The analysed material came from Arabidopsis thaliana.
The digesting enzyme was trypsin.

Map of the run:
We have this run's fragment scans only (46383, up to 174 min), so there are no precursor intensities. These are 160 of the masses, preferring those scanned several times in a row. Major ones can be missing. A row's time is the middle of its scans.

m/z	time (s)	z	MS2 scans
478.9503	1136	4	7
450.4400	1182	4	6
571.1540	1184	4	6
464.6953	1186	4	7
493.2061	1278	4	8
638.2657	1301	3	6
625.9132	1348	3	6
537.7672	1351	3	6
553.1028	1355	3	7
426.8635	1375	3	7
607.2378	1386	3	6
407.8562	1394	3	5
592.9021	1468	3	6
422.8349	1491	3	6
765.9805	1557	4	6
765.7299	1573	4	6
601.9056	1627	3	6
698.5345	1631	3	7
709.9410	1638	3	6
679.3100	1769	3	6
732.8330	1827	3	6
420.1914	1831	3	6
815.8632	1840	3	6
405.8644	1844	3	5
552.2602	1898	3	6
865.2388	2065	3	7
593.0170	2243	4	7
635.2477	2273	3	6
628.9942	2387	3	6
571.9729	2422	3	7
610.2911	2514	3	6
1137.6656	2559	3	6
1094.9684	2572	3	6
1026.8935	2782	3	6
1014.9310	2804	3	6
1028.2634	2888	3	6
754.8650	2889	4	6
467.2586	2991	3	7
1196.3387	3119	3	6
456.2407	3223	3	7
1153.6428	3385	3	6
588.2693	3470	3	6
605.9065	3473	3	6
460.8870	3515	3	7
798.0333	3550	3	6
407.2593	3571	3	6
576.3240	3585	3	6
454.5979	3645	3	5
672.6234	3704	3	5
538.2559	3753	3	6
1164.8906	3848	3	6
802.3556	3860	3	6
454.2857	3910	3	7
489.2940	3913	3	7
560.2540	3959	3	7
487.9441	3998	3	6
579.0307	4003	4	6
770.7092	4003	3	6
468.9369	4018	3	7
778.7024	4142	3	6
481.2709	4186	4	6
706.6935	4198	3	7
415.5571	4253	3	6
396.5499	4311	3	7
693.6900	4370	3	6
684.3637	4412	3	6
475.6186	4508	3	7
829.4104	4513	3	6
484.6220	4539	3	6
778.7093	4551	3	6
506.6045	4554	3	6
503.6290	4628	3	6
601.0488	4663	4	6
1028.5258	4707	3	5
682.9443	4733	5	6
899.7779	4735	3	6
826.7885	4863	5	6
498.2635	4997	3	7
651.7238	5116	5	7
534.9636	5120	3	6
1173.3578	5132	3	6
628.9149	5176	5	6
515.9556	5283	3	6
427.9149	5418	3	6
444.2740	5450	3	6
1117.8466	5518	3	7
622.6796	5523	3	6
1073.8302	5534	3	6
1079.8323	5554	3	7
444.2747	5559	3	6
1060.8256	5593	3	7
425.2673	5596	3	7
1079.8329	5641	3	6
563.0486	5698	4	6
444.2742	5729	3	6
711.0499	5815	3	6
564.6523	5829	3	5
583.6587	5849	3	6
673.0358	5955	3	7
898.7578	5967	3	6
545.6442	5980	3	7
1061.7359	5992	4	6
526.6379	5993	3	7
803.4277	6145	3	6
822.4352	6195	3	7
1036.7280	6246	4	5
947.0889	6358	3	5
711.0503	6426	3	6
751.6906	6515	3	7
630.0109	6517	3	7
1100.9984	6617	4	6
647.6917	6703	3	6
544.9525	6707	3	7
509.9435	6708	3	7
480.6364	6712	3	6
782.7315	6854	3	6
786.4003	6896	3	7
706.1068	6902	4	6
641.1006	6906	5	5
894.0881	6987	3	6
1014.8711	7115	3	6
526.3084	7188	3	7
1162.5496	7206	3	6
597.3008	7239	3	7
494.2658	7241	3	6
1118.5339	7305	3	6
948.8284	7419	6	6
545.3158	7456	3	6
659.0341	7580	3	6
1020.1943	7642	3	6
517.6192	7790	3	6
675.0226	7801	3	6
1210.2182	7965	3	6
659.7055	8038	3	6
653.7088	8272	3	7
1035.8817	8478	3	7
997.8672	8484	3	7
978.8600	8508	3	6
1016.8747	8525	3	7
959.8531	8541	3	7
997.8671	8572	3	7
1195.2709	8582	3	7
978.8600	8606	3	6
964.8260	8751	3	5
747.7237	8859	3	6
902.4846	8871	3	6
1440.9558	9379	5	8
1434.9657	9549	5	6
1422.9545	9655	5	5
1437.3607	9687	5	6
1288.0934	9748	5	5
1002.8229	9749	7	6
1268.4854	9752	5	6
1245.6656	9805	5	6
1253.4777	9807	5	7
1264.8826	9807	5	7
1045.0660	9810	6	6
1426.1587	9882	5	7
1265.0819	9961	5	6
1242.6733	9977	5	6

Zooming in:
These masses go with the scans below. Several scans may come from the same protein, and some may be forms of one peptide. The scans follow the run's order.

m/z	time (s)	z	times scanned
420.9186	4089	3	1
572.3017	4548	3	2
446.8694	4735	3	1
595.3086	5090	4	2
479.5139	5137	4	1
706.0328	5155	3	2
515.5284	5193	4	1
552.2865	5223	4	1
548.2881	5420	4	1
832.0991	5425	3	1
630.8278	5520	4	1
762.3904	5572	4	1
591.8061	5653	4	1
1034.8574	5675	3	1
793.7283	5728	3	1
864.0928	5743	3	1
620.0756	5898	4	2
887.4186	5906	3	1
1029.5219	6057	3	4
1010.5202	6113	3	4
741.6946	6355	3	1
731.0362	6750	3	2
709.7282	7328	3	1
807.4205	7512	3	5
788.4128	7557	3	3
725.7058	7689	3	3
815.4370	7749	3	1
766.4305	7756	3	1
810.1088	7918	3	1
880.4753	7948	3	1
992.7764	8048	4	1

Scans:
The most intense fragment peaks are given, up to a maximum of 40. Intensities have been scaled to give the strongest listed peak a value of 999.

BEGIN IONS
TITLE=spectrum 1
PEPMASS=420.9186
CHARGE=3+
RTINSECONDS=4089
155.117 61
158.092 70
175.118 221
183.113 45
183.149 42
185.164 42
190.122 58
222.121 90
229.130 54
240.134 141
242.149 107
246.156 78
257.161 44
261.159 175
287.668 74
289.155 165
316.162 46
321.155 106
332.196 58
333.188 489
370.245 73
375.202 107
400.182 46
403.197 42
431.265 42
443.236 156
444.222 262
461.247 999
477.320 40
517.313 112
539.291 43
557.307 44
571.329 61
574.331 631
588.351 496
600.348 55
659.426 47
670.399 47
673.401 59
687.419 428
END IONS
Labelled peaks: 158.092 is y1-NH3 | 175.118 is y1 | 222.121 is y4-H2O(2+) | 229.130 is y2-NH3 | 240.134 is b2-NH3 | 242.149 is QL internal | 246.156 is y2 | 257.161 is b2 | 261.159 is LF internal | 287.668 is y5(2+) | 316.162 is y3-NH3 | 332.196 is LFA internal | 333.188 is y3 | 370.245 is b3 | 431.265 is LFAV internal | 443.236 is y4-H2O | 444.222 is y4-NH3 | 461.247 is y4 | 517.313 is b4 | 557.307 is y5-NH3 | 571.329 is b5-NH3 | 574.331 is y5 | 588.351 is b5 | 659.426 is a6 | 670.399 is b6-NH3 | 673.401 is y6 | 687.419 is b6
Best candidate: KQLFAVLQSAR
Match confidence: very high, 99%
Alternative assignments: -
Protein: Transducin/WD40 repeat-like superfamily protein (AN1_LOCUS15418, A0A654FHP1)

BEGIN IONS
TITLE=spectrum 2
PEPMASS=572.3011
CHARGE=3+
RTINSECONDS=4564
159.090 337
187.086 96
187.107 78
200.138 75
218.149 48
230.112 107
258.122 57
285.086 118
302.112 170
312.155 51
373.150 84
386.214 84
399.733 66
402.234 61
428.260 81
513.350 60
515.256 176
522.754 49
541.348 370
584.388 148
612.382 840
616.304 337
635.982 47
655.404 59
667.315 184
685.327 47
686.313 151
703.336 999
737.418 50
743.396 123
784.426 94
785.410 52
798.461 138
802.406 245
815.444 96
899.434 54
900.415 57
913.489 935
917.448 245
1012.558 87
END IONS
Labelled peaks: 159.090 is imm(W) | 187.107 is VS internal | 230.112 is y2 | 258.122 is AW internal | 302.112 is WD internal | 373.150 is AWD internal | 386.214 is y3 | 399.733 is b7(2+) | 428.260 is b4 | 513.350 is a5 | 515.256 is y4 | 541.348 is b5 | 584.388 is a6 | 612.382 is b6 | 616.304 is y5 | 685.327 is y6-H2O | 686.313 is y6-NH3 | 703.336 is y6 | 743.396 is b13(2+) | 798.461 is b7 | 802.406 is y7 | 913.489 is b8 | 1012.558 is b9
Best candidate: RGTLLAWDVSTERPN
Match confidence: very high, 99%
Alternative assignments: -
Protein: Transducin/WD40 repeat-like superfamily protein (AN1_LOCUS15418, A0A654FHP1)

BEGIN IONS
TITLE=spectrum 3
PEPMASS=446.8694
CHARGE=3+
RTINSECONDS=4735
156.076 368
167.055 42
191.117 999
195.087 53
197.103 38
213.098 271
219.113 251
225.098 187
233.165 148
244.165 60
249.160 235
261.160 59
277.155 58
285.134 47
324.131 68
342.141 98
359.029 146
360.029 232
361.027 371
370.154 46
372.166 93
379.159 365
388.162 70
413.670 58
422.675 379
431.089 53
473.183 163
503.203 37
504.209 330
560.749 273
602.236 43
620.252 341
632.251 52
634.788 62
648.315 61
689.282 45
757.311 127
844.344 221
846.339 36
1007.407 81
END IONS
Labelled peaks: 156.076 is y1 | 191.117 is a2 | 195.087 is y2-H2O | 197.103 is SH-CO internal | 213.098 is y2 | 219.113 is b2 | 225.098 is SH internal | 233.165 is FL-CO internal | 249.160 is LY-CO internal | 261.160 is FL internal | 277.155 is LY internal | 285.134 is HF internal | 324.131 is y3-H2O | 342.141 is y3 | 370.154 is y6-H2O(2+) | 372.166 is SHF internal | 379.159 is y6(2+) | 388.162 is YSH internal | 413.670 is y7-H2O(2+) | 422.675 is y7(2+) | 473.183 is y4 | 504.209 is y8(2+) | 560.749 is y9(2+) | 602.236 is y5-H2O | 620.252 is y5 | 757.311 is y6 | 844.344 is y7 | 1007.407 is y8
Best candidate: AFLYSHFMEGH
Match confidence: very high, 99%
Alternative assignments: -
Protein: Transducin/WD40 repeat-like superfamily protein (AN1_LOCUS15418, A0A654FHP1)

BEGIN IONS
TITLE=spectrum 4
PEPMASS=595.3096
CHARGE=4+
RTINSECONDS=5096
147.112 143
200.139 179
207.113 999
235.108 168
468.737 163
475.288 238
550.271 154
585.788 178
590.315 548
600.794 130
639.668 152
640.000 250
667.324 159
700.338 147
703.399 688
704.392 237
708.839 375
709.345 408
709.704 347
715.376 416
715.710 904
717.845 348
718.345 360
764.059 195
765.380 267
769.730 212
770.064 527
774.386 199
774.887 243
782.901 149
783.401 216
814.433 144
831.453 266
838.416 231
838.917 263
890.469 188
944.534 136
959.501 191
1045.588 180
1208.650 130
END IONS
Labelled peaks: 147.112 is y1 | 207.113 is a2 | 235.108 is b2 | 475.288 is y4 | 585.788 is b10(2+) | 590.315 is y5 | 639.668 is y16(3+) | 640.000 is y16(3+) isotope | 667.324 is b11(2+) | 700.338 is b6 | 703.399 is y6 | 708.839 is b12-H2O(2+) | 709.345 is b12-H2O(2+) isotope | 715.376 is y18(3+) | 715.710 is y18(3+) isotope | 717.845 is b12(2+) | 718.345 is b12(2+) isotope | 765.380 is b13-H2O(2+) | 769.730 is y19(3+) | 770.064 is y19(3+) isotope | 774.386 is b13(2+) | 774.887 is b13(2+) isotope | 814.433 is y7-NH3 | 831.453 is y7 | 838.416 is b14(2+) | 838.917 is b14(2+) isotope | 890.469 is y15(2+) | 944.534 is y8 | 1045.588 is y9 | 1208.650 is y10
Best candidate: AYNIHTYAVHYTLQLDNTIK
Match confidence: very high, 99%
Alternative assignments: -
Protein: Transducin/WD40 repeat-like superfamily protein (AN1_LOCUS15418, A0A654FHP1)

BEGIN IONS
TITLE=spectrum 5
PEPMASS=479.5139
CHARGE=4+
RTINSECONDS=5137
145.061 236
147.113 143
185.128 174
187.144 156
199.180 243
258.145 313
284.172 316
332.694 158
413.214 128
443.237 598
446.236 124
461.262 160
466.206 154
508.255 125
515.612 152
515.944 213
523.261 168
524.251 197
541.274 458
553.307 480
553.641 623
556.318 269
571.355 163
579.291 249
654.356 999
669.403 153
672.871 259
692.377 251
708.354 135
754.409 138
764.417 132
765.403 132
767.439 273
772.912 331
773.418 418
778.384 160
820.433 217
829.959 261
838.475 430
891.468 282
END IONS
Labelled peaks: 145.061 is b2 | 147.113 is y1 | 185.128 is LA internal | 258.145 is b3 | 284.172 is y2 | 413.214 is y3 | 466.206 is AEHQ internal | 508.255 is EHQL internal | 515.612 is y13(3+) | 515.944 is y13(3+) isotope | 523.261 is y4-H2O | 524.251 is y4-NH3 | 541.274 is y4 | 553.307 is y14(3+) | 553.641 is y14(3+) isotope | 654.356 is y5 | 672.871 is y11(2+) | 767.439 is y6 | 772.912 is y13(2+) | 773.418 is y13(2+) isotope | 838.475 is y7
Best candidate: SGILAEHQLQALLQEHK
Match confidence: very high, 99%
Alternative assignments: -
Protein: Transducin/WD40 repeat-like superfamily protein (AN1_LOCUS15418, A0A654FHP1)

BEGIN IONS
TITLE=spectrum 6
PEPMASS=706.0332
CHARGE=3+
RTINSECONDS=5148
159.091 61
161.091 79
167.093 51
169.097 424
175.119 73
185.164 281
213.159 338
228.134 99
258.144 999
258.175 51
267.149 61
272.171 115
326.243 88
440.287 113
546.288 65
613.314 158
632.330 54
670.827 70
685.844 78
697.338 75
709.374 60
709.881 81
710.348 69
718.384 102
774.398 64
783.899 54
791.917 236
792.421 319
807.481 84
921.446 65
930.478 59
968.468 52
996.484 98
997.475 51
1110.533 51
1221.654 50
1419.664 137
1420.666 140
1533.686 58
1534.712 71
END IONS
Labelled peaks: 161.091 is y2 | 169.097 is PA internal | 185.164 is a2 | 213.159 is b2 | 228.134 is IN internal | 258.144 is y3 | 326.243 is b3 | 440.287 is b4 | 709.374 is b13-H2O(2+) | 709.881 is b13-H2O(2+) isotope | 718.384 is b13(2+) | 791.917 is b14(2+) | 792.421 is b14(2+) isotope | 807.481 is b7
Best candidate: VIINPNRPSTQTNFFEPAA
Match confidence: high, 90%
Alternative assignments: -
Protein: Transducin/WD40 repeat-like superfamily protein (AN1_LOCUS15418, A0A654FHP1)

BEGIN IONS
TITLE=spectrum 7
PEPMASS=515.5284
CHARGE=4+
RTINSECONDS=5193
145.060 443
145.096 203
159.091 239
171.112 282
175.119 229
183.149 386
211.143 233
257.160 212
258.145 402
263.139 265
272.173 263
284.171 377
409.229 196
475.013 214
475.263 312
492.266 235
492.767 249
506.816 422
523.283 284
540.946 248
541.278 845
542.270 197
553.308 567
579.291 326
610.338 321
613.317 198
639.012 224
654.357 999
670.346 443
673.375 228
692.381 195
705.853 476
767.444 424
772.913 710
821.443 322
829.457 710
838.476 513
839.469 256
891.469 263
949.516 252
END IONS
Compared with scan 5, the neutral mass is about 144.06 Da heavier. Recurring here: that scan's y2, y4, y5, y6, y7, y13(2+) and y14(3+).
Labelled peaks: 145.060 is b2 | 171.112 is GI internal | 258.145 is SGI internal | 284.171 is y2 | 475.263 is y8-NH3(2+) | 541.278 is y4 | 553.308 is y14(3+) | 639.012 is y17(3+) | 654.357 is y5 | 767.444 is y6 | 772.913 is y13(2+) | 821.443 is y7-NH3 | 829.457 is y14(2+) | 838.476 is y7 | 949.516 is y8-NH3
Best candidate: GSSGILAEHQLQALLQEHK
Match confidence: high, 90%
Alternative assignments: -
Protein: Transducin/WD40 repeat-like superfamily protein (AN1_LOCUS15418, A0A654FHP1)

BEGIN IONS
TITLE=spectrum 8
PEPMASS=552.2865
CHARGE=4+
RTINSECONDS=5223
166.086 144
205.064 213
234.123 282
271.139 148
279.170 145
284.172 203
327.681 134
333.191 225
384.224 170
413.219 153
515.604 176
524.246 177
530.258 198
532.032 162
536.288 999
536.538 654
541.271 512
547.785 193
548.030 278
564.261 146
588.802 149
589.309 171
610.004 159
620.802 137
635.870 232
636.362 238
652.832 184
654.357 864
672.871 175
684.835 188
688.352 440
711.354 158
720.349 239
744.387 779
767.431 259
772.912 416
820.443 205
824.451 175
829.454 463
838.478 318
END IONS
Compared with scan 7, this peptide measures about 147.03 Da heavier. Recurring here: scan 7's y2, y4, y5, y7, y13(2+) and y14(2+).
Labelled peaks: 205.064 is b2 | 271.139 is y4(2+) | 284.172 is y2 | 327.681 is y5(2+) | 384.224 is y6(2+) | 413.219 is y3 | 524.246 is y4-NH3 | 536.288 is p-CH4SO(4+) | 536.538 is p-CH4SO(4+) isotope | 541.271 is y4 | 547.785 is p-H2O(4+) | 548.030 is p-NH3(4+) | 564.261 is b11(2+) | 610.004 is y16(3+) | 620.802 is b12(2+) | 654.357 is y5 | 672.871 is y11(2+) | 684.835 is b13(2+) | 720.349 is b14(2+) | 772.912 is y13(2+) | 820.443 is y14-H2O(2+) | 829.454 is y14(2+) | 838.478 is y7
Best candidate: M(+15.99)GSSGILAEHQLQALLQEHK
Match confidence: very high, 99%
Alternative assignments: -
Protein: Transducin/WD40 repeat-like superfamily protein (AN1_LOCUS15418, A0A654FHP1)

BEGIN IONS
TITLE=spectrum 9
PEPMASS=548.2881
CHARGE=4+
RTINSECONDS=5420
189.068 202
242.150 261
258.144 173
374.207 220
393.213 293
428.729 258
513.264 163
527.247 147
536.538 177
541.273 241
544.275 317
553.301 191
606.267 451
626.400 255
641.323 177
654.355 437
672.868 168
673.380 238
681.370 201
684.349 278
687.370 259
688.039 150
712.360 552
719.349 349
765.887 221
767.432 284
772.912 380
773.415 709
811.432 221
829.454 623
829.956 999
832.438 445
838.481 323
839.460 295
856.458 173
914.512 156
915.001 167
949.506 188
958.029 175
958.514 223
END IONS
Compared with scan 8, this peptide measures about 15.99 Da lighter. The peaks in common include that scan's y4, y5, y7, y11(2+), y13(2+) and y14(2+). Shifted by that mass, divided by the ion's charge: that scan's b2 to 189.068, b14(2+) to 712.360.
Labelled peaks: 189.068 is b2 | 258.144 is SGI internal | 541.273 is y4 | 553.301 is y14(3+) | 654.355 is y5 | 672.868 is y11(2+) | 712.360 is b14(2+) | 767.432 is y6 | 772.912 is y13(2+) | 773.415 is y13(2+) isotope | 829.454 is y14(2+) | 829.956 is y14(2+) isotope | 838.481 is y7 | 914.512 is y16(2+) | 949.506 is y8-NH3 | 958.029 is y17(2+)
Best candidate: MGSSGILAEHQLQALLQEHK
Match confidence: very high, 99%
Alternative assignments: -
Protein: Transducin/WD40 repeat-like superfamily protein (AN1_LOCUS15418, A0A654FHP1)

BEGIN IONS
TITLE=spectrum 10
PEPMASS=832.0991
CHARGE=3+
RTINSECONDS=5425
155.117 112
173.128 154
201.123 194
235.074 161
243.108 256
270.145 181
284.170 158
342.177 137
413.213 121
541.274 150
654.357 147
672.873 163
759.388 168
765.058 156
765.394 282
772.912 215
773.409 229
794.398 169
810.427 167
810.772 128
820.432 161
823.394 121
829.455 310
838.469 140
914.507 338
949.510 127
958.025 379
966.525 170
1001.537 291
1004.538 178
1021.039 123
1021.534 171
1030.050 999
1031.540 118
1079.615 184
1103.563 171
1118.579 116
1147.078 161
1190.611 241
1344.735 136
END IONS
Labelled peaks: 173.128 is a2 | 201.123 is b2 | 235.074 is SM(+15.99) internal | 270.145 is b3-H2O | 284.170 is y2 | 413.213 is y3 | 541.274 is y4 | 654.357 is y5 | 672.873 is y11(2+) | 765.058 is y21(3+) | 765.394 is y21(3+) isotope | 772.912 is y13(2+) | 773.409 is y13(2+) isotope | 810.427 is p-CH4SO(3+) | 829.455 is y14(2+) | 838.469 is y7 | 914.507 is y16(2+) | 949.510 is y8-NH3 | 958.025 is y17(2+) | 966.525 is y8 | 1001.537 is y18(2+) | 1021.039 is y19-H2O(2+) | 1021.534 is y19-NH3(2+) | 1030.050 is y19(2+) | 1079.615 is y9 | 1103.563 is y20(2+) | 1147.078 is y21(2+) | 1190.611 is y22(2+) | 1344.735 is y11
Best candidate: LSSM(+15.99)GSSGILAEHQLQALLQEHK as its M+1 isotope
Match confidence: very high, 99%
Alternative assignments: -
Protein: Transducin/WD40 repeat-like superfamily protein (AN1_LOCUS15418, A0A654FHP1)

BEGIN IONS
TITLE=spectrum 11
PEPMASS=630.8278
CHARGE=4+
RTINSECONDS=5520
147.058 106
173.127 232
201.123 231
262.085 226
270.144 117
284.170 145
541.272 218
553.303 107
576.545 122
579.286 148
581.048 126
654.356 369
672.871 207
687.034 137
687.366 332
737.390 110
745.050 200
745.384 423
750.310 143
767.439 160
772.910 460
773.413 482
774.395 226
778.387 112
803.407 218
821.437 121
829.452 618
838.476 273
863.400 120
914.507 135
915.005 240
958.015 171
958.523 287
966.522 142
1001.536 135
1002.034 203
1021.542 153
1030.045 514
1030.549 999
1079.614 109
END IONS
Labelled peaks: -
Best candidate: no peptide assigned

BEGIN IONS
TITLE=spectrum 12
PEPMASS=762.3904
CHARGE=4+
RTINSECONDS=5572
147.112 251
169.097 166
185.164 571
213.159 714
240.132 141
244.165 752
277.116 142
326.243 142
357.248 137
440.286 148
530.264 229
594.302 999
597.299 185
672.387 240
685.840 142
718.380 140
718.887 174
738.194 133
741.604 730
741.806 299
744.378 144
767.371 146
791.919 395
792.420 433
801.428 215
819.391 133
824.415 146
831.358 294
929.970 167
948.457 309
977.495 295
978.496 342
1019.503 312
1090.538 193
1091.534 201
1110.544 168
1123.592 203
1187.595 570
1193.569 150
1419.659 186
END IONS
Labelled peaks: 147.112 is y1 | 169.097 is PA internal | 185.164 is a2 | 213.159 is b2 | 240.132 is PAA internal | 244.165 is y2 | 277.116 is FE internal | 326.243 is b3 | 357.248 is y3 | 440.286 is b4 | 594.302 is y11(2+) | 672.387 is y6 | 718.380 is b13(2+) | 718.887 is b13(2+) isotope | 791.919 is b14(2+) | 792.420 is b14(2+) isotope | 801.428 is y7 | 929.970 is b16(2+) | 948.457 is y8 | 978.496 is b17(2+) | 1019.503 is y9 | 1090.538 is y10 | 1091.534 is y10 isotope | 1123.592 is y11-CH4SO | 1187.595 is y11
Best candidate: VIINPNRPSTQTNFFEPAAM(+15.99)ESIDIPK as its M+1 isotope
Match confidence: very high, 99%
Alternative assignments: -
Protein: Transducin/WD40 repeat-like superfamily protein (AN1_LOCUS15418, A0A654FHP1)

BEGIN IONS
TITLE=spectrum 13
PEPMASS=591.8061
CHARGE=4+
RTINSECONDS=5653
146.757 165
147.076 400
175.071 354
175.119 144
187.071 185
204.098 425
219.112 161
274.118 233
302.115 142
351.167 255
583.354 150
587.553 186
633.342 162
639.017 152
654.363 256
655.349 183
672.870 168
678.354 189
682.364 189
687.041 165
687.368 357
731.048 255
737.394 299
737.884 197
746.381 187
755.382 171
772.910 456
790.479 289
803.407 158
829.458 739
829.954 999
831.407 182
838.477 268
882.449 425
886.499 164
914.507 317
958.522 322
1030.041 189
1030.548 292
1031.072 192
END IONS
Relative to scan 9, the neutral mass is about 174.07 Da heavier. Recurring here: that scan's y5, y7, y11(2+), y13(2+), y14(2+) and y16(2+).
Labelled peaks: 147.076 is a2 | 175.071 is b2 | 587.553 is p-NH3(4+) | 639.017 is y17(3+) | 654.363 is y5 | 672.870 is y11(2+) | 687.041 is y19(3+) | 737.394 is y12(2+) | 772.910 is y13(2+) | 829.458 is y14(2+) | 829.954 is y14(2+) isotope | 838.477 is y7 | 914.507 is y16(2+) | 1030.041 is y19(2+) | 1030.548 is y19(2+) isotope
Best candidate: SSMGSSGILAEHQLQALLQEHK
Match confidence: high, 90%
Alternative assignments: -
Protein: Transducin/WD40 repeat-like superfamily protein (AN1_LOCUS15418, A0A654FHP1)

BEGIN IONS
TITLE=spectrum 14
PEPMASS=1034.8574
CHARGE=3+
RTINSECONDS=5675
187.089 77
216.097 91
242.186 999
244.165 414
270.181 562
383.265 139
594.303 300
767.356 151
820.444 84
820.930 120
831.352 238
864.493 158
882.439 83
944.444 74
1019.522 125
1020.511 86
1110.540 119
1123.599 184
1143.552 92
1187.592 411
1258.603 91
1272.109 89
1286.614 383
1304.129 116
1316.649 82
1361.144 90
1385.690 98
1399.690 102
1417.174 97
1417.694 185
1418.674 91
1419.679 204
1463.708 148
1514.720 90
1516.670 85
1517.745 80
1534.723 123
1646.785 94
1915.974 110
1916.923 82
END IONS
Labelled peaks: 216.097 is TN internal | 242.186 is a2 | 244.165 is y2 | 270.181 is b2 | 383.265 is b3 | 594.303 is y11(2+) | 820.444 is b14(2+) | 864.493 is b7 | 1019.522 is y9 | 1123.599 is y11-CH4SO | 1187.592 is y11 | 1316.649 is y12 | 1417.174 is y25(2+) | 1463.708 is y13 | 1915.974 is b16
Best candidate: (+57.02)-VIINPNRPSTQTNFFEPAAM(+15.99)ESIDIPK
Match confidence: very low, 35%
Alternative assignments: anything else (moderate, 65%)
Protein: Transducin/WD40 repeat-like superfamily protein (AN1_LOCUS15418, A0A654FHP1), if the peptide is right

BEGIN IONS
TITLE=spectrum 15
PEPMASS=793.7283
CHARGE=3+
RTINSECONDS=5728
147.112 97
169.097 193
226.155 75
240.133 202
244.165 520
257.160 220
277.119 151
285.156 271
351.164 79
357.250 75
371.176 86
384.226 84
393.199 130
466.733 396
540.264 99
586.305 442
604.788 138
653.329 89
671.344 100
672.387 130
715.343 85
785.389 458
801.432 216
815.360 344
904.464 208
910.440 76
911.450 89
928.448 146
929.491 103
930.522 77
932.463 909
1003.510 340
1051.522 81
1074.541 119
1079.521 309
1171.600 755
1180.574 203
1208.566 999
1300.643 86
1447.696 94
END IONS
Labelled peaks: 147.112 is y1 | 169.097 is PA internal | 226.155 is y2-H2O | 240.133 is PAA internal | 244.165 is y2 | 277.119 is FE internal | 357.250 is y3 | 371.176 is PAAM internal | 393.199 is b7(2+) | 466.733 is b8(2+) | 540.264 is b9(2+) | 586.305 is y11(2+) | 604.788 is b10(2+) | 653.329 is b6-H2O | 671.344 is b6 | 672.387 is y6 | 715.343 is b13-H2O(2+) | 785.389 is b7 | 801.432 is y7 | 904.464 is a8 | 932.463 is b8 | 1003.510 is y9 | 1074.541 is y10 | 1079.521 is b9 | 1171.600 is y11 | 1180.574 is a10 | 1208.566 is b10 | 1300.643 is y12 | 1447.696 is b13
Best candidate: RPSTQTNFFEPAAMESIDIPK
Match confidence: very high, 99%
Alternative assignments: -
Protein: Transducin/WD40 repeat-like superfamily protein (AN1_LOCUS15418, A0A654FHP1)

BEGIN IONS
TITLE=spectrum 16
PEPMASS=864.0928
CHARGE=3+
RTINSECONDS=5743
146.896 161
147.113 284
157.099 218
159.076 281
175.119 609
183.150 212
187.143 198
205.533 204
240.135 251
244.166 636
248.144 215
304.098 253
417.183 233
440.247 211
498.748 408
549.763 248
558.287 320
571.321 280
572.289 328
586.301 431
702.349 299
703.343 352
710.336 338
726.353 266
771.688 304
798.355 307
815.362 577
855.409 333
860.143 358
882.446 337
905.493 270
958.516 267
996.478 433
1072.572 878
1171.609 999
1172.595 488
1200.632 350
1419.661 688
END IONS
Against scan 15, this peptide measures about 211.09 Da heavier. Recurring here: scan 15's y1, y2, y11 and y11(2+). Moved by the same mass, divided by the ion's charge: scan 15's b6 to 882.446 (b8 here), b7 to 996.478 (b9 here), b7(2+) to 498.748 (b9(2+) here), b8(2+) to 572.289 (b10(2+) here), b10 to 1419.661 (b12 here).
Labelled peaks: 147.113 is y1 | 240.135 is PAA internal | 244.166 is y2 | 498.748 is b9(2+) | 572.289 is b10(2+) | 586.301 is y11(2+) | 710.336 is b12(2+) | 882.446 is b8 | 996.478 is b9 | 1171.609 is y11 | 1419.661 is b12
Best candidate: PNRPSTQTNFFEPAAMESIDIPK
Match confidence: high, 90%
Alternative assignments: -
Protein: Transducin/WD40 repeat-like superfamily protein (AN1_LOCUS15418, A0A654FHP1)

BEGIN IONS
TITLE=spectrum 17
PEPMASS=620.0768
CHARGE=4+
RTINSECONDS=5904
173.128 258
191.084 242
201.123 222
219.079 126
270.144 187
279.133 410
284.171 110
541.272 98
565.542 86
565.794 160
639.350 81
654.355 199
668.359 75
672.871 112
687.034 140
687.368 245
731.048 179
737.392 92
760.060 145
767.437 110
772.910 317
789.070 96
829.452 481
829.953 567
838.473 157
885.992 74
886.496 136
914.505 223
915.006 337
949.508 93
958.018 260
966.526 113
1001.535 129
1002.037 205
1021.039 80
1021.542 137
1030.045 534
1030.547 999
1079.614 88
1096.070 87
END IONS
Against scan 13, the neutral mass is about 113.08 Da heavier. Recurring here: that scan's y7, y11(2+), y12(2+), y13(2+), y14(2+), y16(2+), y19(2+) and y19(3+).
Labelled peaks: 173.128 is a2 | 191.084 is SM-CO internal | 201.123 is b2 | 219.079 is SM internal | 270.144 is b3-H2O | 284.171 is y2 | 541.272 is y4 | 654.355 is y5 | 672.871 is y11(2+) | 687.034 is y19(3+) | 687.368 is y19(3+) isotope | 737.392 is y12(2+) | 767.437 is y6 | 772.910 is y13(2+) | 829.452 is y14(2+) | 829.953 is y14(2+) isotope | 838.473 is y7 | 885.992 is y15(2+) | 886.496 is y15(2+) isotope | 914.505 is y16(2+) | 915.006 is y16(2+) isotope | 949.508 is y8-NH3 | 958.018 is y17(2+) | 966.526 is y8 | 1001.535 is y18(2+) | 1002.037 is y18(2+) isotope | 1021.039 is y19-H2O(2+) | 1021.542 is y19-NH3(2+) | 1030.045 is y19(2+) | 1030.547 is y19(2+) isotope | 1079.614 is y9
Best candidate: LSSMGSSGILAEHQLQALLQEHK
Match confidence: very high, 99%
Alternative assignments: -
Protein: Transducin/WD40 repeat-like superfamily protein (AN1_LOCUS15418, A0A654FHP1)

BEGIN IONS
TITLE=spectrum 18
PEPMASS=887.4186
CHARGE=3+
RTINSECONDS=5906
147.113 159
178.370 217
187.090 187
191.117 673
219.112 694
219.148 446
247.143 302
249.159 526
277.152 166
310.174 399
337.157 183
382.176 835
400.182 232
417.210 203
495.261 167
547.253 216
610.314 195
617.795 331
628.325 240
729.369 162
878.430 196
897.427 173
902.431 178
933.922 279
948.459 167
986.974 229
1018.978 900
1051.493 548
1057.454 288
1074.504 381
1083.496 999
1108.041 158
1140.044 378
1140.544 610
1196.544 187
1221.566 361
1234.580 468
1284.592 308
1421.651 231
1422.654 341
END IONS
Labelled peaks: 147.113 is y1 | 191.117 is a2 | 219.112 is b2 | 249.159 is YI-CO internal | 277.152 is YI internal | 310.174 is y2 | 382.176 is b3 | 495.261 is b4 | 897.427 is y8 | 933.922 is y16(2+) | 986.974 is y18-CH4SO(2+) | 1018.978 is y18(2+) | 1051.493 is y19-CH4SO(2+) | 1057.454 is y9 | 1074.504 is y19-H2O(2+) | 1083.496 is y19(2+) | 1108.041 is y20-CH4SO(2+) | 1140.044 is y20(2+) | 1140.544 is y20(2+) isotope | 1221.566 is y21(2+) | 1284.592 is y11 | 1421.651 is y12 | 1422.654 is y12 isotope
Best candidate: AFYIEGLNLM(+15.99)AHNLC(+57.02)SGTDNIYK
Match confidence: very high, 99%
Alternative assignments: -
Protein: Transducin/WD40 repeat-like superfamily protein (AN1_LOCUS15418, A0A654FHP1)

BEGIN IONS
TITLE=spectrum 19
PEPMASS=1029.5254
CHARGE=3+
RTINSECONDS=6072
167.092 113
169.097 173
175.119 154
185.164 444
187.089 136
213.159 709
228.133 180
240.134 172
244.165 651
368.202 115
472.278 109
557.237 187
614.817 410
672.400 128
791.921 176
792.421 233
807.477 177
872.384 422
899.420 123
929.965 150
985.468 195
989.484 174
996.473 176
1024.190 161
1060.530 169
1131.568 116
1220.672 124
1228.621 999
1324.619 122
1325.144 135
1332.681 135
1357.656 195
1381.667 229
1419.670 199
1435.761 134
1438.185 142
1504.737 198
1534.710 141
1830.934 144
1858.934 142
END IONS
Relative to scan 6, this peptide measures about 970.48 Da heavier. Recurring here: scan 6's b2, b7 and b14(2+). Shifted by that mass: scan 6's y2 to 1131.568 (y10 here), y3 to 1228.621 (y11 here).
Labelled peaks: 169.097 is PA internal | 185.164 is a2 | 213.159 is b2 | 228.133 is IN internal | 240.134 is PAA internal | 244.165 is y2 | 368.202 is PNR internal | 472.278 is y4 | 557.237 is PAAME(+57.02) internal | 614.817 is y11(2+) | 672.400 is y6 | 791.921 is b14(2+) | 792.421 is b14(2+) isotope | 807.477 is b7 | 929.965 is b16(2+) | 989.484 is y8 | 1060.530 is y9 | 1131.568 is y10 | 1220.672 is b11 | 1228.621 is y11 | 1357.656 is y12 | 1435.761 is b13 | 1504.737 is y13 | 1830.934 is a16 | 1858.934 is b16
Best candidate: VIINPNRPSTQTNFFEPAAME(+57.02)SIDIPK
Match confidence: low, 60%
Alternative assignments: VIINPNRPSTQTNFFEPAAM(+57.02)ESIDIPK (very low, 10%); anything else (very low, 30%)
Protein: Transducin/WD40 repeat-like superfamily protein (AN1_LOCUS15418, A0A654FHP1), if the peptide is right

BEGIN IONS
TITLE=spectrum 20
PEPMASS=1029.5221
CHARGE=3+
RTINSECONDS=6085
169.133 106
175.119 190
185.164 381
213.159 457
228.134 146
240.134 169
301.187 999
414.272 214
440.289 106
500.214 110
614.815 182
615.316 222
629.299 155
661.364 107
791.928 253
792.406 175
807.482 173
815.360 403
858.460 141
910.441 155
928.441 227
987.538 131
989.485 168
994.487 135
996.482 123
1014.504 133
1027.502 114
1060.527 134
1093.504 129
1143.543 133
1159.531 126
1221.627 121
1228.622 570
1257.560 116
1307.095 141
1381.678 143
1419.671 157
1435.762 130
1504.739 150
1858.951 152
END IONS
Labelled peaks: -
Best candidate: not identified

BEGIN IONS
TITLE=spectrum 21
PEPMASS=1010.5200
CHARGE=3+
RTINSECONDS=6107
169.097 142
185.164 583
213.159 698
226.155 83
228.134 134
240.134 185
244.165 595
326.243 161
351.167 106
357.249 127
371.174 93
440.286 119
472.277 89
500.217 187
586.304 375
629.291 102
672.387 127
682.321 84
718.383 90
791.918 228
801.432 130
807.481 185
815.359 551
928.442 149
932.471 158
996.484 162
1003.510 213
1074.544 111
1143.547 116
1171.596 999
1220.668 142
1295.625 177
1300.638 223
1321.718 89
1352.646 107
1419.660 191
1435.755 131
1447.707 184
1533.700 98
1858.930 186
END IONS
Compared with scan 16, this peptide measures about 439.28 Da heavier. Shared peaks include that scan's y2, y11 and y11(2+). Moved by the same mass, divided by the ion's charge: scan 16's b8 to 1321.718 (b12 here), b9 to 1435.755 (b13 here), b9(2+) to 718.383 (b13(2+) here), b10(2+) to 791.918 (b14(2+) here), b12 to 1858.930 (b16 here).
Labelled peaks: 169.097 is PA internal | 185.164 is a2 | 213.159 is b2 | 226.155 is y2-H2O | 228.134 is IN internal | 240.134 is PAA internal | 244.165 is y2 | 326.243 is b3 | 357.249 is y3 | 371.174 is PAAM internal | 440.286 is b4 | 472.277 is y4 | 500.217 is PAAME internal | 586.304 is y11(2+) | 672.387 is y6 | 718.383 is b13(2+) | 791.918 is b14(2+) | 801.432 is y7 | 807.481 is b7 | 932.471 is y8 | 1003.510 is y9 | 1074.544 is y10 | 1171.596 is y11 | 1220.668 is b11 | 1295.625 is y23(2+) | 1300.638 is y12 | 1321.718 is b12 | 1352.646 is y24(2+) | 1435.755 is b13 | 1447.707 is y13 | 1858.930 is b16
Best candidate: VIINPNRPSTQTNFFEPAAMESIDIPK
Match confidence: very high, 99%
Alternative assignments: -
Protein: Transducin/WD40 repeat-like superfamily protein (AN1_LOCUS15418, A0A654FHP1)

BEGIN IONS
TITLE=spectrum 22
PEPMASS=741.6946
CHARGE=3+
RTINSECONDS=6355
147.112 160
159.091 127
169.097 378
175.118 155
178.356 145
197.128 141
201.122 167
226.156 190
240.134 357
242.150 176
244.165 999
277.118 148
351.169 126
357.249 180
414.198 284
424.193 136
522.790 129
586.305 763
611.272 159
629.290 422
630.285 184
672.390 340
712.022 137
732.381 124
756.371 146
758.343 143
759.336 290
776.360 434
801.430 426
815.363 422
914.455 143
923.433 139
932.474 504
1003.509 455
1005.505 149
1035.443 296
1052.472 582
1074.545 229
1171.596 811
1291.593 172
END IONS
Relative to scan 15, the neutral mass is about 156.10 Da lighter. Shared peaks include that scan's y2, y3, y6, y7, y9, y10, y11 and y11(2+). Shifted by that mass: that scan's b7 to 629.290 (b6 here), b8 to 776.360 (b7 here), b9 to 923.433 (b8 here), b10 to 1052.472 (b9 here), b13 to 1291.593 (b12 here).
Labelled peaks: 147.112 is y1 | 169.097 is PA internal | 201.122 is SI internal | 226.156 is y2-H2O | 240.134 is PAA internal | 244.165 is y2 | 277.118 is FE internal | 357.249 is y3 | 414.198 is b4 | 586.305 is y11(2+) | 611.272 is b6-H2O | 629.290 is b6 | 672.390 is y6 | 758.343 is b7-H2O | 759.336 is b7-NH3 | 776.360 is b7 | 801.430 is y7 | 914.455 is y8-H2O | 923.433 is b8 | 932.474 is y8 | 1003.509 is y9 | 1035.443 is b9-NH3 | 1052.472 is b9 | 1074.545 is y10 | 1171.596 is y11 | 1291.593 is b12
Best candidate: PSTQTNFFEPAAMESIDIPK
Match confidence: very high, 99%
Alternative assignments: -
Protein: Transducin/WD40 repeat-like superfamily protein (AN1_LOCUS15418, A0A654FHP1)

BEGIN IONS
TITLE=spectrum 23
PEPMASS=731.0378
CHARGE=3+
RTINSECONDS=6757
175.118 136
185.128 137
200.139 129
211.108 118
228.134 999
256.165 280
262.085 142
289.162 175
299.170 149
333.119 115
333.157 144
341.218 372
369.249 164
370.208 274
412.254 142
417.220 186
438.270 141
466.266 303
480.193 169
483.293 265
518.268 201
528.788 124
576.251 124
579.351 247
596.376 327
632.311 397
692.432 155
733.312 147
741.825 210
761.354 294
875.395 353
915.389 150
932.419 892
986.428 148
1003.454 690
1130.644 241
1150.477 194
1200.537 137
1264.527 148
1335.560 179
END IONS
Labelled peaks: 175.118 is y1 | 185.128 is LA internal | 200.139 is a2 | 211.108 is b2-NH3 | 228.134 is b2 | 256.165 is LAA internal | 262.085 is NM(+15.99) internal | 289.162 is y2 | 299.170 is NLA internal | 333.157 is FAN internal | 341.218 is b3 | 369.249 is LAAL internal | 370.208 is NLAA internal | 412.254 is b4 | 417.220 is y3 | 466.266 is b5-NH3 | 480.193 is FANM(+15.99) internal | 483.293 is b5 | 518.268 is y4 | 579.351 is b6-NH3 | 596.376 is b6 | 632.311 is y5 | 692.432 is b7-NH3 | 733.312 is y13-NH3(2+) | 741.825 is y13(2+) | 761.354 is y6 | 875.395 is y7 | 915.389 is y8-NH3 | 932.419 is y8 | 986.428 is y9-NH3 | 1003.454 is y9 | 1200.537 is y11-CH4SO | 1264.527 is y11 | 1335.560 is y12
Best candidate: LNLAALIFANM(+15.99)AGNENTQNR
Match confidence: very high, 99%
Alternative assignments: -
Protein: Transducin/WD40 repeat-like superfamily protein (AN1_LOCUS15418, A0A654FHP1)

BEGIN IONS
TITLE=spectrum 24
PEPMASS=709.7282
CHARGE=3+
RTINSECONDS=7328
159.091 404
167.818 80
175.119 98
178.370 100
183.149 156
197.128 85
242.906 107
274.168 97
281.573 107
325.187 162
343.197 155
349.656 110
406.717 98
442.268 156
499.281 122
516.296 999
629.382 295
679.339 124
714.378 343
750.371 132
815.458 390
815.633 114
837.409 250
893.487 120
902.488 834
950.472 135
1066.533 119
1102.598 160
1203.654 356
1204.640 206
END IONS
Labelled peaks: 159.091 is imm(W) | 175.119 is y1 | 197.128 is b2-H2O | 325.187 is b3-H2O | 343.197 is b3 | 442.268 is b4 | 516.296 is y4 | 629.382 is y5 | 714.378 is b7 | 815.458 is y6 | 902.488 is y7 | 1102.598 is y9 | 1203.654 is y10
Best candidate: ITQVGSQPITSISWLPMLR
Match confidence: very high, 99%
Alternative assignments: -
Protein: Transducin/WD40 repeat-like superfamily protein (AN1_LOCUS15418, A0A654FHP1)

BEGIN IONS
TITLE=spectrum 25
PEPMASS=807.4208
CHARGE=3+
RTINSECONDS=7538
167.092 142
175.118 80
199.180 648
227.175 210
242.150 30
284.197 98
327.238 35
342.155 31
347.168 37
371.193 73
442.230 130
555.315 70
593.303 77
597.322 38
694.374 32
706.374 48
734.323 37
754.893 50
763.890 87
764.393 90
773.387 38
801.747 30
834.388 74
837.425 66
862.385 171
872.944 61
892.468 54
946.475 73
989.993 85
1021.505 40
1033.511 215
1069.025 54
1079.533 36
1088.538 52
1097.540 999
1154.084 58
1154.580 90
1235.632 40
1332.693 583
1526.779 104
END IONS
Labelled peaks: 175.118 is y1 | 199.180 is a2 | 227.175 is b2 | 242.150 is IGA internal | 284.197 is b3 | 342.155 is FH(+57.02) internal | 347.168 is y3 | 593.303 is y5 | 754.893 is y12-H2O(2+) | 763.890 is y12(2+) | 764.393 is y12(2+) isotope | 801.747 is p-NH3(3+) | 837.425 is y13(2+) | 872.944 is y14(2+) | 892.468 is y7 | 946.475 is y15(2+) | 989.993 is y16(2+) | 1021.505 is y8 | 1033.511 is y17(2+) | 1069.025 is y18(2+) | 1088.538 is b10 | 1097.540 is y19(2+) | 1154.084 is y20(2+) | 1154.580 is y20(2+) isotope | 1235.632 is y10 | 1332.693 is y11 | 1526.779 is y12
Best candidate: LIGASSFAFH(+57.02)PTLEWIFVGDR
Match confidence: high, 90%
Alternative assignments: -
Protein: Transducin/WD40 repeat-like superfamily protein (AN1_LOCUS15418, A0A654FHP1)

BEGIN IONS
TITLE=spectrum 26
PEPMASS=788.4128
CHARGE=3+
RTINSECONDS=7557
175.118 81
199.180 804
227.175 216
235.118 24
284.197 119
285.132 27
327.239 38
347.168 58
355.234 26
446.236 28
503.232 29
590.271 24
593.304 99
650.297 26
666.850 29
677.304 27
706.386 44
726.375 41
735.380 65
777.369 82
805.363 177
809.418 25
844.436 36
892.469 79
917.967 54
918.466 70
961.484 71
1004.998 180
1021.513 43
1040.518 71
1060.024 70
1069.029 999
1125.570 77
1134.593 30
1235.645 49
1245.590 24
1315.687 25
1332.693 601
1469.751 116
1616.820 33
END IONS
Against scan 25, the neutral mass is about 57.02 Da lighter. Shared peaks include that scan's b3, y1, y3, y5, y7, y8, y10 and y11. Shifted by that mass, divided by the ion's charge: scan 25's y12 to 1469.751, y12(2+) to 735.380, y14(2+) to 844.436, y15(2+) to 917.967, y16(2+) to 961.484.
Labelled peaks: 175.118 is y1 | 199.180 is a2 | 227.175 is b2 | 235.118 is HP internal | 284.197 is b3 | 285.132 is FH internal | 327.239 is a4 | 347.168 is y3 | 355.234 is b4 | 446.236 is y4 | 593.304 is y5 | 666.850 is y11(2+) | 706.386 is y6 | 726.375 is y12-H2O(2+) | 735.380 is y12(2+) | 844.436 is y14(2+) | 892.469 is y7 | 917.967 is y15(2+) | 918.466 is y15(2+) isotope | 961.484 is y16(2+) | 1004.998 is y17(2+) | 1021.513 is y8 | 1040.518 is y18(2+) | 1060.024 is y19-H2O(2+) | 1069.029 is y19(2+) | 1125.570 is y20(2+) | 1134.593 is y9 | 1235.645 is y10 | 1332.693 is y11 | 1469.751 is y12 | 1616.820 is y13
Best candidate: LIGASSFAFHPTLEWIFVGDR
Match confidence: very high, 99%
Alternative assignments: -
Protein: Transducin/WD40 repeat-like superfamily protein (AN1_LOCUS15418, A0A654FHP1)

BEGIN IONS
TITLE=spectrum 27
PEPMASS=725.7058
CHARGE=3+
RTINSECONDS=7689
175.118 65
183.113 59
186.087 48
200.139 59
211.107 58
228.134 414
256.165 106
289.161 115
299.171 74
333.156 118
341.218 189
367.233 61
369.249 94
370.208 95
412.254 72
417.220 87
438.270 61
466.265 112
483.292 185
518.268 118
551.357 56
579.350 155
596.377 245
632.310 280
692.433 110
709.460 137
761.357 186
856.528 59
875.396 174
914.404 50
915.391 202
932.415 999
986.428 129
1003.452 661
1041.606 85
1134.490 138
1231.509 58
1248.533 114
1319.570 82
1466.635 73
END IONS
Compared with scan 23, the neutral mass is about 16.00 Da lighter. Shared peaks include that scan's y2, y3, y4, y5, y6, y7, y8 and y9. Shifted by that mass: scan 23's y11 to 1248.533, y12 to 1319.570.
Labelled peaks: 175.118 is y1 | 186.087 is AN internal | 200.139 is a2 | 211.107 is b2-NH3 | 228.134 is b2 | 256.165 is LAA internal | 289.161 is y2 | 299.171 is NLA internal | 333.156 is FAN internal | 341.218 is b3 | 369.249 is LAAL internal | 370.208 is NLAA internal | 412.254 is b4 | 417.220 is y3 | 466.265 is b5-NH3 | 483.292 is b5 | 518.268 is y4 | 579.350 is b6-NH3 | 596.377 is b6 | 632.310 is y5 | 692.433 is b7-NH3 | 709.460 is b7 | 761.357 is y6 | 856.528 is b8 | 875.396 is y7 | 914.404 is y8-H2O | 915.391 is y8-NH3 | 932.415 is y8 | 986.428 is y9-NH3 | 1003.452 is y9 | 1041.606 is b10 | 1134.490 is y10 | 1231.509 is y11-NH3 | 1248.533 is y11 | 1319.570 is y12 | 1466.635 is y13
Best candidate: LNLAALIFANMAGNENTQNR
Match confidence: very high, 99%
Alternative assignments: -
Protein: Transducin/WD40 repeat-like superfamily protein (AN1_LOCUS15418, A0A654FHP1)

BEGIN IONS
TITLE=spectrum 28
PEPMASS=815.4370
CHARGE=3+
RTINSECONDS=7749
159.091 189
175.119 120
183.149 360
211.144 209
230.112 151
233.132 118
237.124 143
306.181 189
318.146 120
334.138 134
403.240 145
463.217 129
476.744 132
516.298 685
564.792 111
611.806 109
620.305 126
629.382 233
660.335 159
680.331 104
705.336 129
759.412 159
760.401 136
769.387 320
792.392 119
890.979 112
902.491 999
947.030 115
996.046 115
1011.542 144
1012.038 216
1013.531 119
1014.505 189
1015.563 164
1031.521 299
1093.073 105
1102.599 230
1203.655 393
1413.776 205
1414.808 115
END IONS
Relative to scan 24, the neutral mass is about 317.13 Da heavier. Shared peaks include scan 24's y1, y4, y5, y7, y9 and y10. Shifted by that mass: that scan's b3 to 660.335 (b6 here), b4 to 759.412 (b7 here), b7 to 1031.521 (b10 here).
Labelled peaks: 159.091 is imm(W) | 175.119 is y1 | 183.149 is PI-CO internal | 211.144 is PI internal | 230.112 is TQ internal | 233.132 is a2 | 318.146 is b3 | 516.298 is y4 | 629.382 is y5 | 660.335 is b6 | 759.412 is b7 | 902.491 is y7 | 1014.505 is b10-NH3 | 1015.563 is y8 | 1031.521 is b10 | 1102.599 is y9 | 1203.655 is y10 | 1413.776 is y12
Best candidate: M(+15.99)IGITQVGSQPITSISWLPMLR
Match confidence: very high, 99%
Alternative assignments: -
Protein: Transducin/WD40 repeat-like superfamily protein (AN1_LOCUS15418, A0A654FHP1)

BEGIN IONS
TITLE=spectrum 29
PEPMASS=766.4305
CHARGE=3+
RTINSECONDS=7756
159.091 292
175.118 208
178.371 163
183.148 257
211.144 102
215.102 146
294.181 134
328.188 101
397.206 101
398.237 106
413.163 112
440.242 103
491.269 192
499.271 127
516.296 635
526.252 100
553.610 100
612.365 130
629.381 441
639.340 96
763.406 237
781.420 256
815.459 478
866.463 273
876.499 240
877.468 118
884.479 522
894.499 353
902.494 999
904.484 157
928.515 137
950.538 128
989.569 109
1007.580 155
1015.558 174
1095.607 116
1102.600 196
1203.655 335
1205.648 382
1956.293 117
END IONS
Against scan 24, the neutral mass is about 170.11 Da heavier. Recurring here: scan 24's y1, y4, y5, y6, y7, y9 and y10. Shifted by that mass: that scan's b4 to 612.365 (b6 here), b7 to 884.479 (b9 here).
Labelled peaks: 159.091 is imm(W) | 175.118 is y1 | 183.148 is PI-CO internal | 211.144 is PI internal | 499.271 is y4-NH3 | 516.296 is y4 | 612.365 is b6 | 629.381 is y5 | 815.459 is y6 | 866.463 is b9-H2O | 884.479 is b9 | 902.494 is y7 | 1015.558 is y8 | 1102.600 is y9 | 1203.655 is y10
Best candidate: IGITQVGSQPITSISWLPMLR
Match confidence: very high, 99%
Alternative assignments: -
Protein: Transducin/WD40 repeat-like superfamily protein (AN1_LOCUS15418, A0A654FHP1)

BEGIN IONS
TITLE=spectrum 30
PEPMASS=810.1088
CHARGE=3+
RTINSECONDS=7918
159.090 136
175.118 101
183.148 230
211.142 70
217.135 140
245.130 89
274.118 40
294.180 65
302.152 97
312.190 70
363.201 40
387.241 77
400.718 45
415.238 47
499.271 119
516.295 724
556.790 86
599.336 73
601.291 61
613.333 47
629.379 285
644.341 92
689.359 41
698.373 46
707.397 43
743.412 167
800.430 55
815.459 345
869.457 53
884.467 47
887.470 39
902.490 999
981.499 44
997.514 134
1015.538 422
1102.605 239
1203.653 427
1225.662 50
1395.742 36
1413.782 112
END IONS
Against scan 28, the neutral mass is about 15.98 Da lighter. Recurring here: that scan's y1, y5, y7, y9, y10 and y12. Shifted by that mass: scan 28's b6 to 644.341, b7 to 743.412.
Labelled peaks: 159.090 is imm(W) | 175.118 is y1 | 183.148 is PI-CO internal | 211.142 is PI internal | 217.135 is a2 | 245.130 is b2 | 274.118 is SW internal | 294.180 is PIT-H2O internal | 302.152 is b3 | 312.190 is PIT internal | 387.241 is a4 | 415.238 is b4 | 499.271 is y4-NH3 | 599.336 is PITSIS internal | 629.379 is y5 | 644.341 is b6 | 707.397 is y12(2+) | 743.412 is b7 | 800.430 is b8 | 815.459 is y6 | 869.457 is b9-H2O | 884.467 is y7-H2O | 887.470 is b9 | 902.490 is y7 | 997.514 is b10-H2O | 1102.605 is y9 | 1203.653 is y10 | 1225.662 is b12 | 1395.742 is b14-H2O | 1413.782 is y12
Best candidate: MIGITQVGSQPITSISWLPMLR
Match confidence: very high, 99%
Alternative assignments: -
Protein: Transducin/WD40 repeat-like superfamily protein (AN1_LOCUS15418, A0A654FHP1)

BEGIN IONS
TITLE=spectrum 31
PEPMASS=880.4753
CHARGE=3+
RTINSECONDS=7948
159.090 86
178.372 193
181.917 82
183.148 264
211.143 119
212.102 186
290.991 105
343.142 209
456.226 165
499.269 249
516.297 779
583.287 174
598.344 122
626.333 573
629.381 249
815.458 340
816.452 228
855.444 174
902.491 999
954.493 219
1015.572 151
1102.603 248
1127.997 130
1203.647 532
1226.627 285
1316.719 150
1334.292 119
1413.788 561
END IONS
Against scan 30, this peptide measures about 211.10 Da heavier. The peaks in common include that scan's y5, y6, y7, y9, y10 and y12. Moved by the same mass: scan 30's b2 to 456.226 (b4 here), b4 to 626.333 (b6 here), b6 to 855.444 (b8 here), b7 to 954.493 (b9 here).
Labelled peaks: 159.090 is imm(W) | 183.148 is PI-CO internal | 211.143 is PI internal | 212.102 is b2 | 343.142 is b3 | 456.226 is b4 | 499.269 is y4-NH3 | 516.297 is y4 | 626.333 is b6 | 629.381 is y5 | 815.458 is y6 | 855.444 is b8 | 902.491 is y7 | 954.493 is b9 | 1015.572 is y8 | 1102.603 is y9 | 1203.647 is y10 | 1226.627 is b12 | 1316.719 is y11 | 1413.788 is y12
Best candidate: PNMIGITQVGSQPITSISWLPMLR
Match confidence: very high, 99%
Alternative assignments: -
Protein: Transducin/WD40 repeat-like superfamily protein (AN1_LOCUS15418, A0A654FHP1)

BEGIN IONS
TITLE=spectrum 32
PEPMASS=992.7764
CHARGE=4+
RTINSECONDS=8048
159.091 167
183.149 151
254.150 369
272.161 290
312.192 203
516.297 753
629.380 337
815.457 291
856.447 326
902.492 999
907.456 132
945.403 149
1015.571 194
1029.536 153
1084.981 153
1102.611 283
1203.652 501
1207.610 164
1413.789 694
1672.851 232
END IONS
Against scan 31, this peptide measures about 1328.67 Da heavier. Shared peaks include scan 31's y4, y5, y6, y7, y8, y9, y10 and y12.
Labelled peaks: 159.091 is imm(W) | 254.150 is b3-H2O | 272.161 is b3 | 312.192 is PIT internal | 516.297 is y4 | 629.380 is y5 | 815.457 is y6 | 856.447 is b8 | 902.492 is y7 | 1015.571 is y8 | 1102.611 is y9 | 1203.652 is y10 | 1413.789 is y12
Best candidate: GTLLAWDVSTERPNMIGITQVGSQPITSISWLPMLR
Match confidence: high, 90%
Alternative assignments: -
Protein: Transducin/WD40 repeat-like superfamily protein (AN1_LOCUS15418, A0A654FHP1)

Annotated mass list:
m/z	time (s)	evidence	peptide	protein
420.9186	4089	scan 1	KQLFAVLQSAR	Transducin/WD40 repeat-like superfamily protein (A0A654FHP1)
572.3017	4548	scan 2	RGTLLAWDVSTERPN	Transducin/WD40 repeat-like superfamily protein (A0A654FHP1)
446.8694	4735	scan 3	AFLYSHFMEGH	Transducin/WD40 repeat-like superfamily protein (A0A654FHP1)
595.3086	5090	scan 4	AYNIHTYAVHYTLQLDNTIK	Transducin/WD40 repeat-like superfamily protein (A0A654FHP1)
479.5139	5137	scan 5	SGILAEHQLQALLQEHK	Transducin/WD40 repeat-like superfamily protein (A0A654FHP1)
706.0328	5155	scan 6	VIINPNRPSTQTNFFEPAA	Transducin/WD40 repeat-like superfamily protein (A0A654FHP1)
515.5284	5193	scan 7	GSSGILAEHQLQALLQEHK	Transducin/WD40 repeat-like superfamily protein (A0A654FHP1)
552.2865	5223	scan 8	M(+15.99)GSSGILAEHQLQALLQEHK	Transducin/WD40 repeat-like superfamily protein (A0A654FHP1)
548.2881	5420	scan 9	MGSSGILAEHQLQALLQEHK	Transducin/WD40 repeat-like superfamily protein (A0A654FHP1)
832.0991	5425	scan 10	LSSM(+15.99)GSSGILAEHQLQALLQEHK as its M+1 isotope	Transducin/WD40 repeat-like superfamily protein (A0A654FHP1)
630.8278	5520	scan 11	unknown	-
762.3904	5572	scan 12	VIINPNRPSTQTNFFEPAAM(+15.99)ESIDIPK as its M+1 isotope	Transducin/WD40 repeat-like superfamily protein (A0A654FHP1)
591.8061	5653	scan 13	SSMGSSGILAEHQLQALLQEHK	Transducin/WD40 repeat-like superfamily protein (A0A654FHP1)
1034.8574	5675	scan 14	(+57.02)-VIINPNRPSTQTNFFEPAAM(+15.99)ESIDIPK (only a guess)	Transducin/WD40 repeat-like superfamily protein (A0A654FHP1), if the peptide is right
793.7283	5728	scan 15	RPSTQTNFFEPAAMESIDIPK	Transducin/WD40 repeat-like superfamily protein (A0A654FHP1)
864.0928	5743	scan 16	PNRPSTQTNFFEPAAMESIDIPK	Transducin/WD40 repeat-like superfamily protein (A0A654FHP1)
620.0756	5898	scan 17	LSSMGSSGILAEHQLQALLQEHK	Transducin/WD40 repeat-like superfamily protein (A0A654FHP1)
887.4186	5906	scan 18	AFYIEGLNLM(+15.99)AHNLC(+57.02)SGTDNIYK	Transducin/WD40 repeat-like superfamily protein (A0A654FHP1)
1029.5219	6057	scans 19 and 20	VIINPNRPSTQTNFFEPAAME(+57.02)SIDIPK (uncertain)	Transducin/WD40 repeat-like superfamily protein (A0A654FHP1), if the peptide is right
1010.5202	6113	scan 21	VIINPNRPSTQTNFFEPAAMESIDIPK	Transducin/WD40 repeat-like superfamily protein (A0A654FHP1)
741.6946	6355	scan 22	PSTQTNFFEPAAMESIDIPK	Transducin/WD40 repeat-like superfamily protein (A0A654FHP1)
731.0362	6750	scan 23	LNLAALIFANM(+15.99)AGNENTQNR	Transducin/WD40 repeat-like superfamily protein (A0A654FHP1)
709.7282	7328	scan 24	ITQVGSQPITSISWLPMLR	Transducin/WD40 repeat-like superfamily protein (A0A654FHP1)
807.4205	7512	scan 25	LIGASSFAFH(+57.02)PTLEWIFVGDR	Transducin/WD40 repeat-like superfamily protein (A0A654FHP1)
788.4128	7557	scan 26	LIGASSFAFHPTLEWIFVGDR	Transducin/WD40 repeat-like superfamily protein (A0A654FHP1)
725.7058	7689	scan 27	LNLAALIFANMAGNENTQNR	Transducin/WD40 repeat-like superfamily protein (A0A654FHP1)
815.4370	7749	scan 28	M(+15.99)IGITQVGSQPITSISWLPMLR	Transducin/WD40 repeat-like superfamily protein (A0A654FHP1)
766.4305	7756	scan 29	IGITQVGSQPITSISWLPMLR	Transducin/WD40 repeat-like superfamily protein (A0A654FHP1)
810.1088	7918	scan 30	MIGITQVGSQPITSISWLPMLR	Transducin/WD40 repeat-like superfamily protein (A0A654FHP1)
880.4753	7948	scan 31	PNMIGITQVGSQPITSISWLPMLR	Transducin/WD40 repeat-like superfamily protein (A0A654FHP1)
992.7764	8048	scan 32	GTLLAWDVSTERPNMIGITQVGSQPITSISWLPMLR	Transducin/WD40 repeat-like superfamily protein (A0A654FHP1)

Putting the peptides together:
- Scans 1, 2, 3, 4, 5, 6, 7, 8, 9, 10, 12, 13, 15, 16, 17, 18, 21, 22, 23, 24, 25, 26, 27, 28, 29, 30, 31 and 32: 22 peptides of Transducin/WD40 repeat-like superfamily protein (AN1_LOCUS15418, A0A654FHP1). These scans cover residues 182-259, 277-303, 328-347, 356-366, 377-399, 413-423 and 473-495 of its 1584 residues. Scans 14 and 19 may belong here too.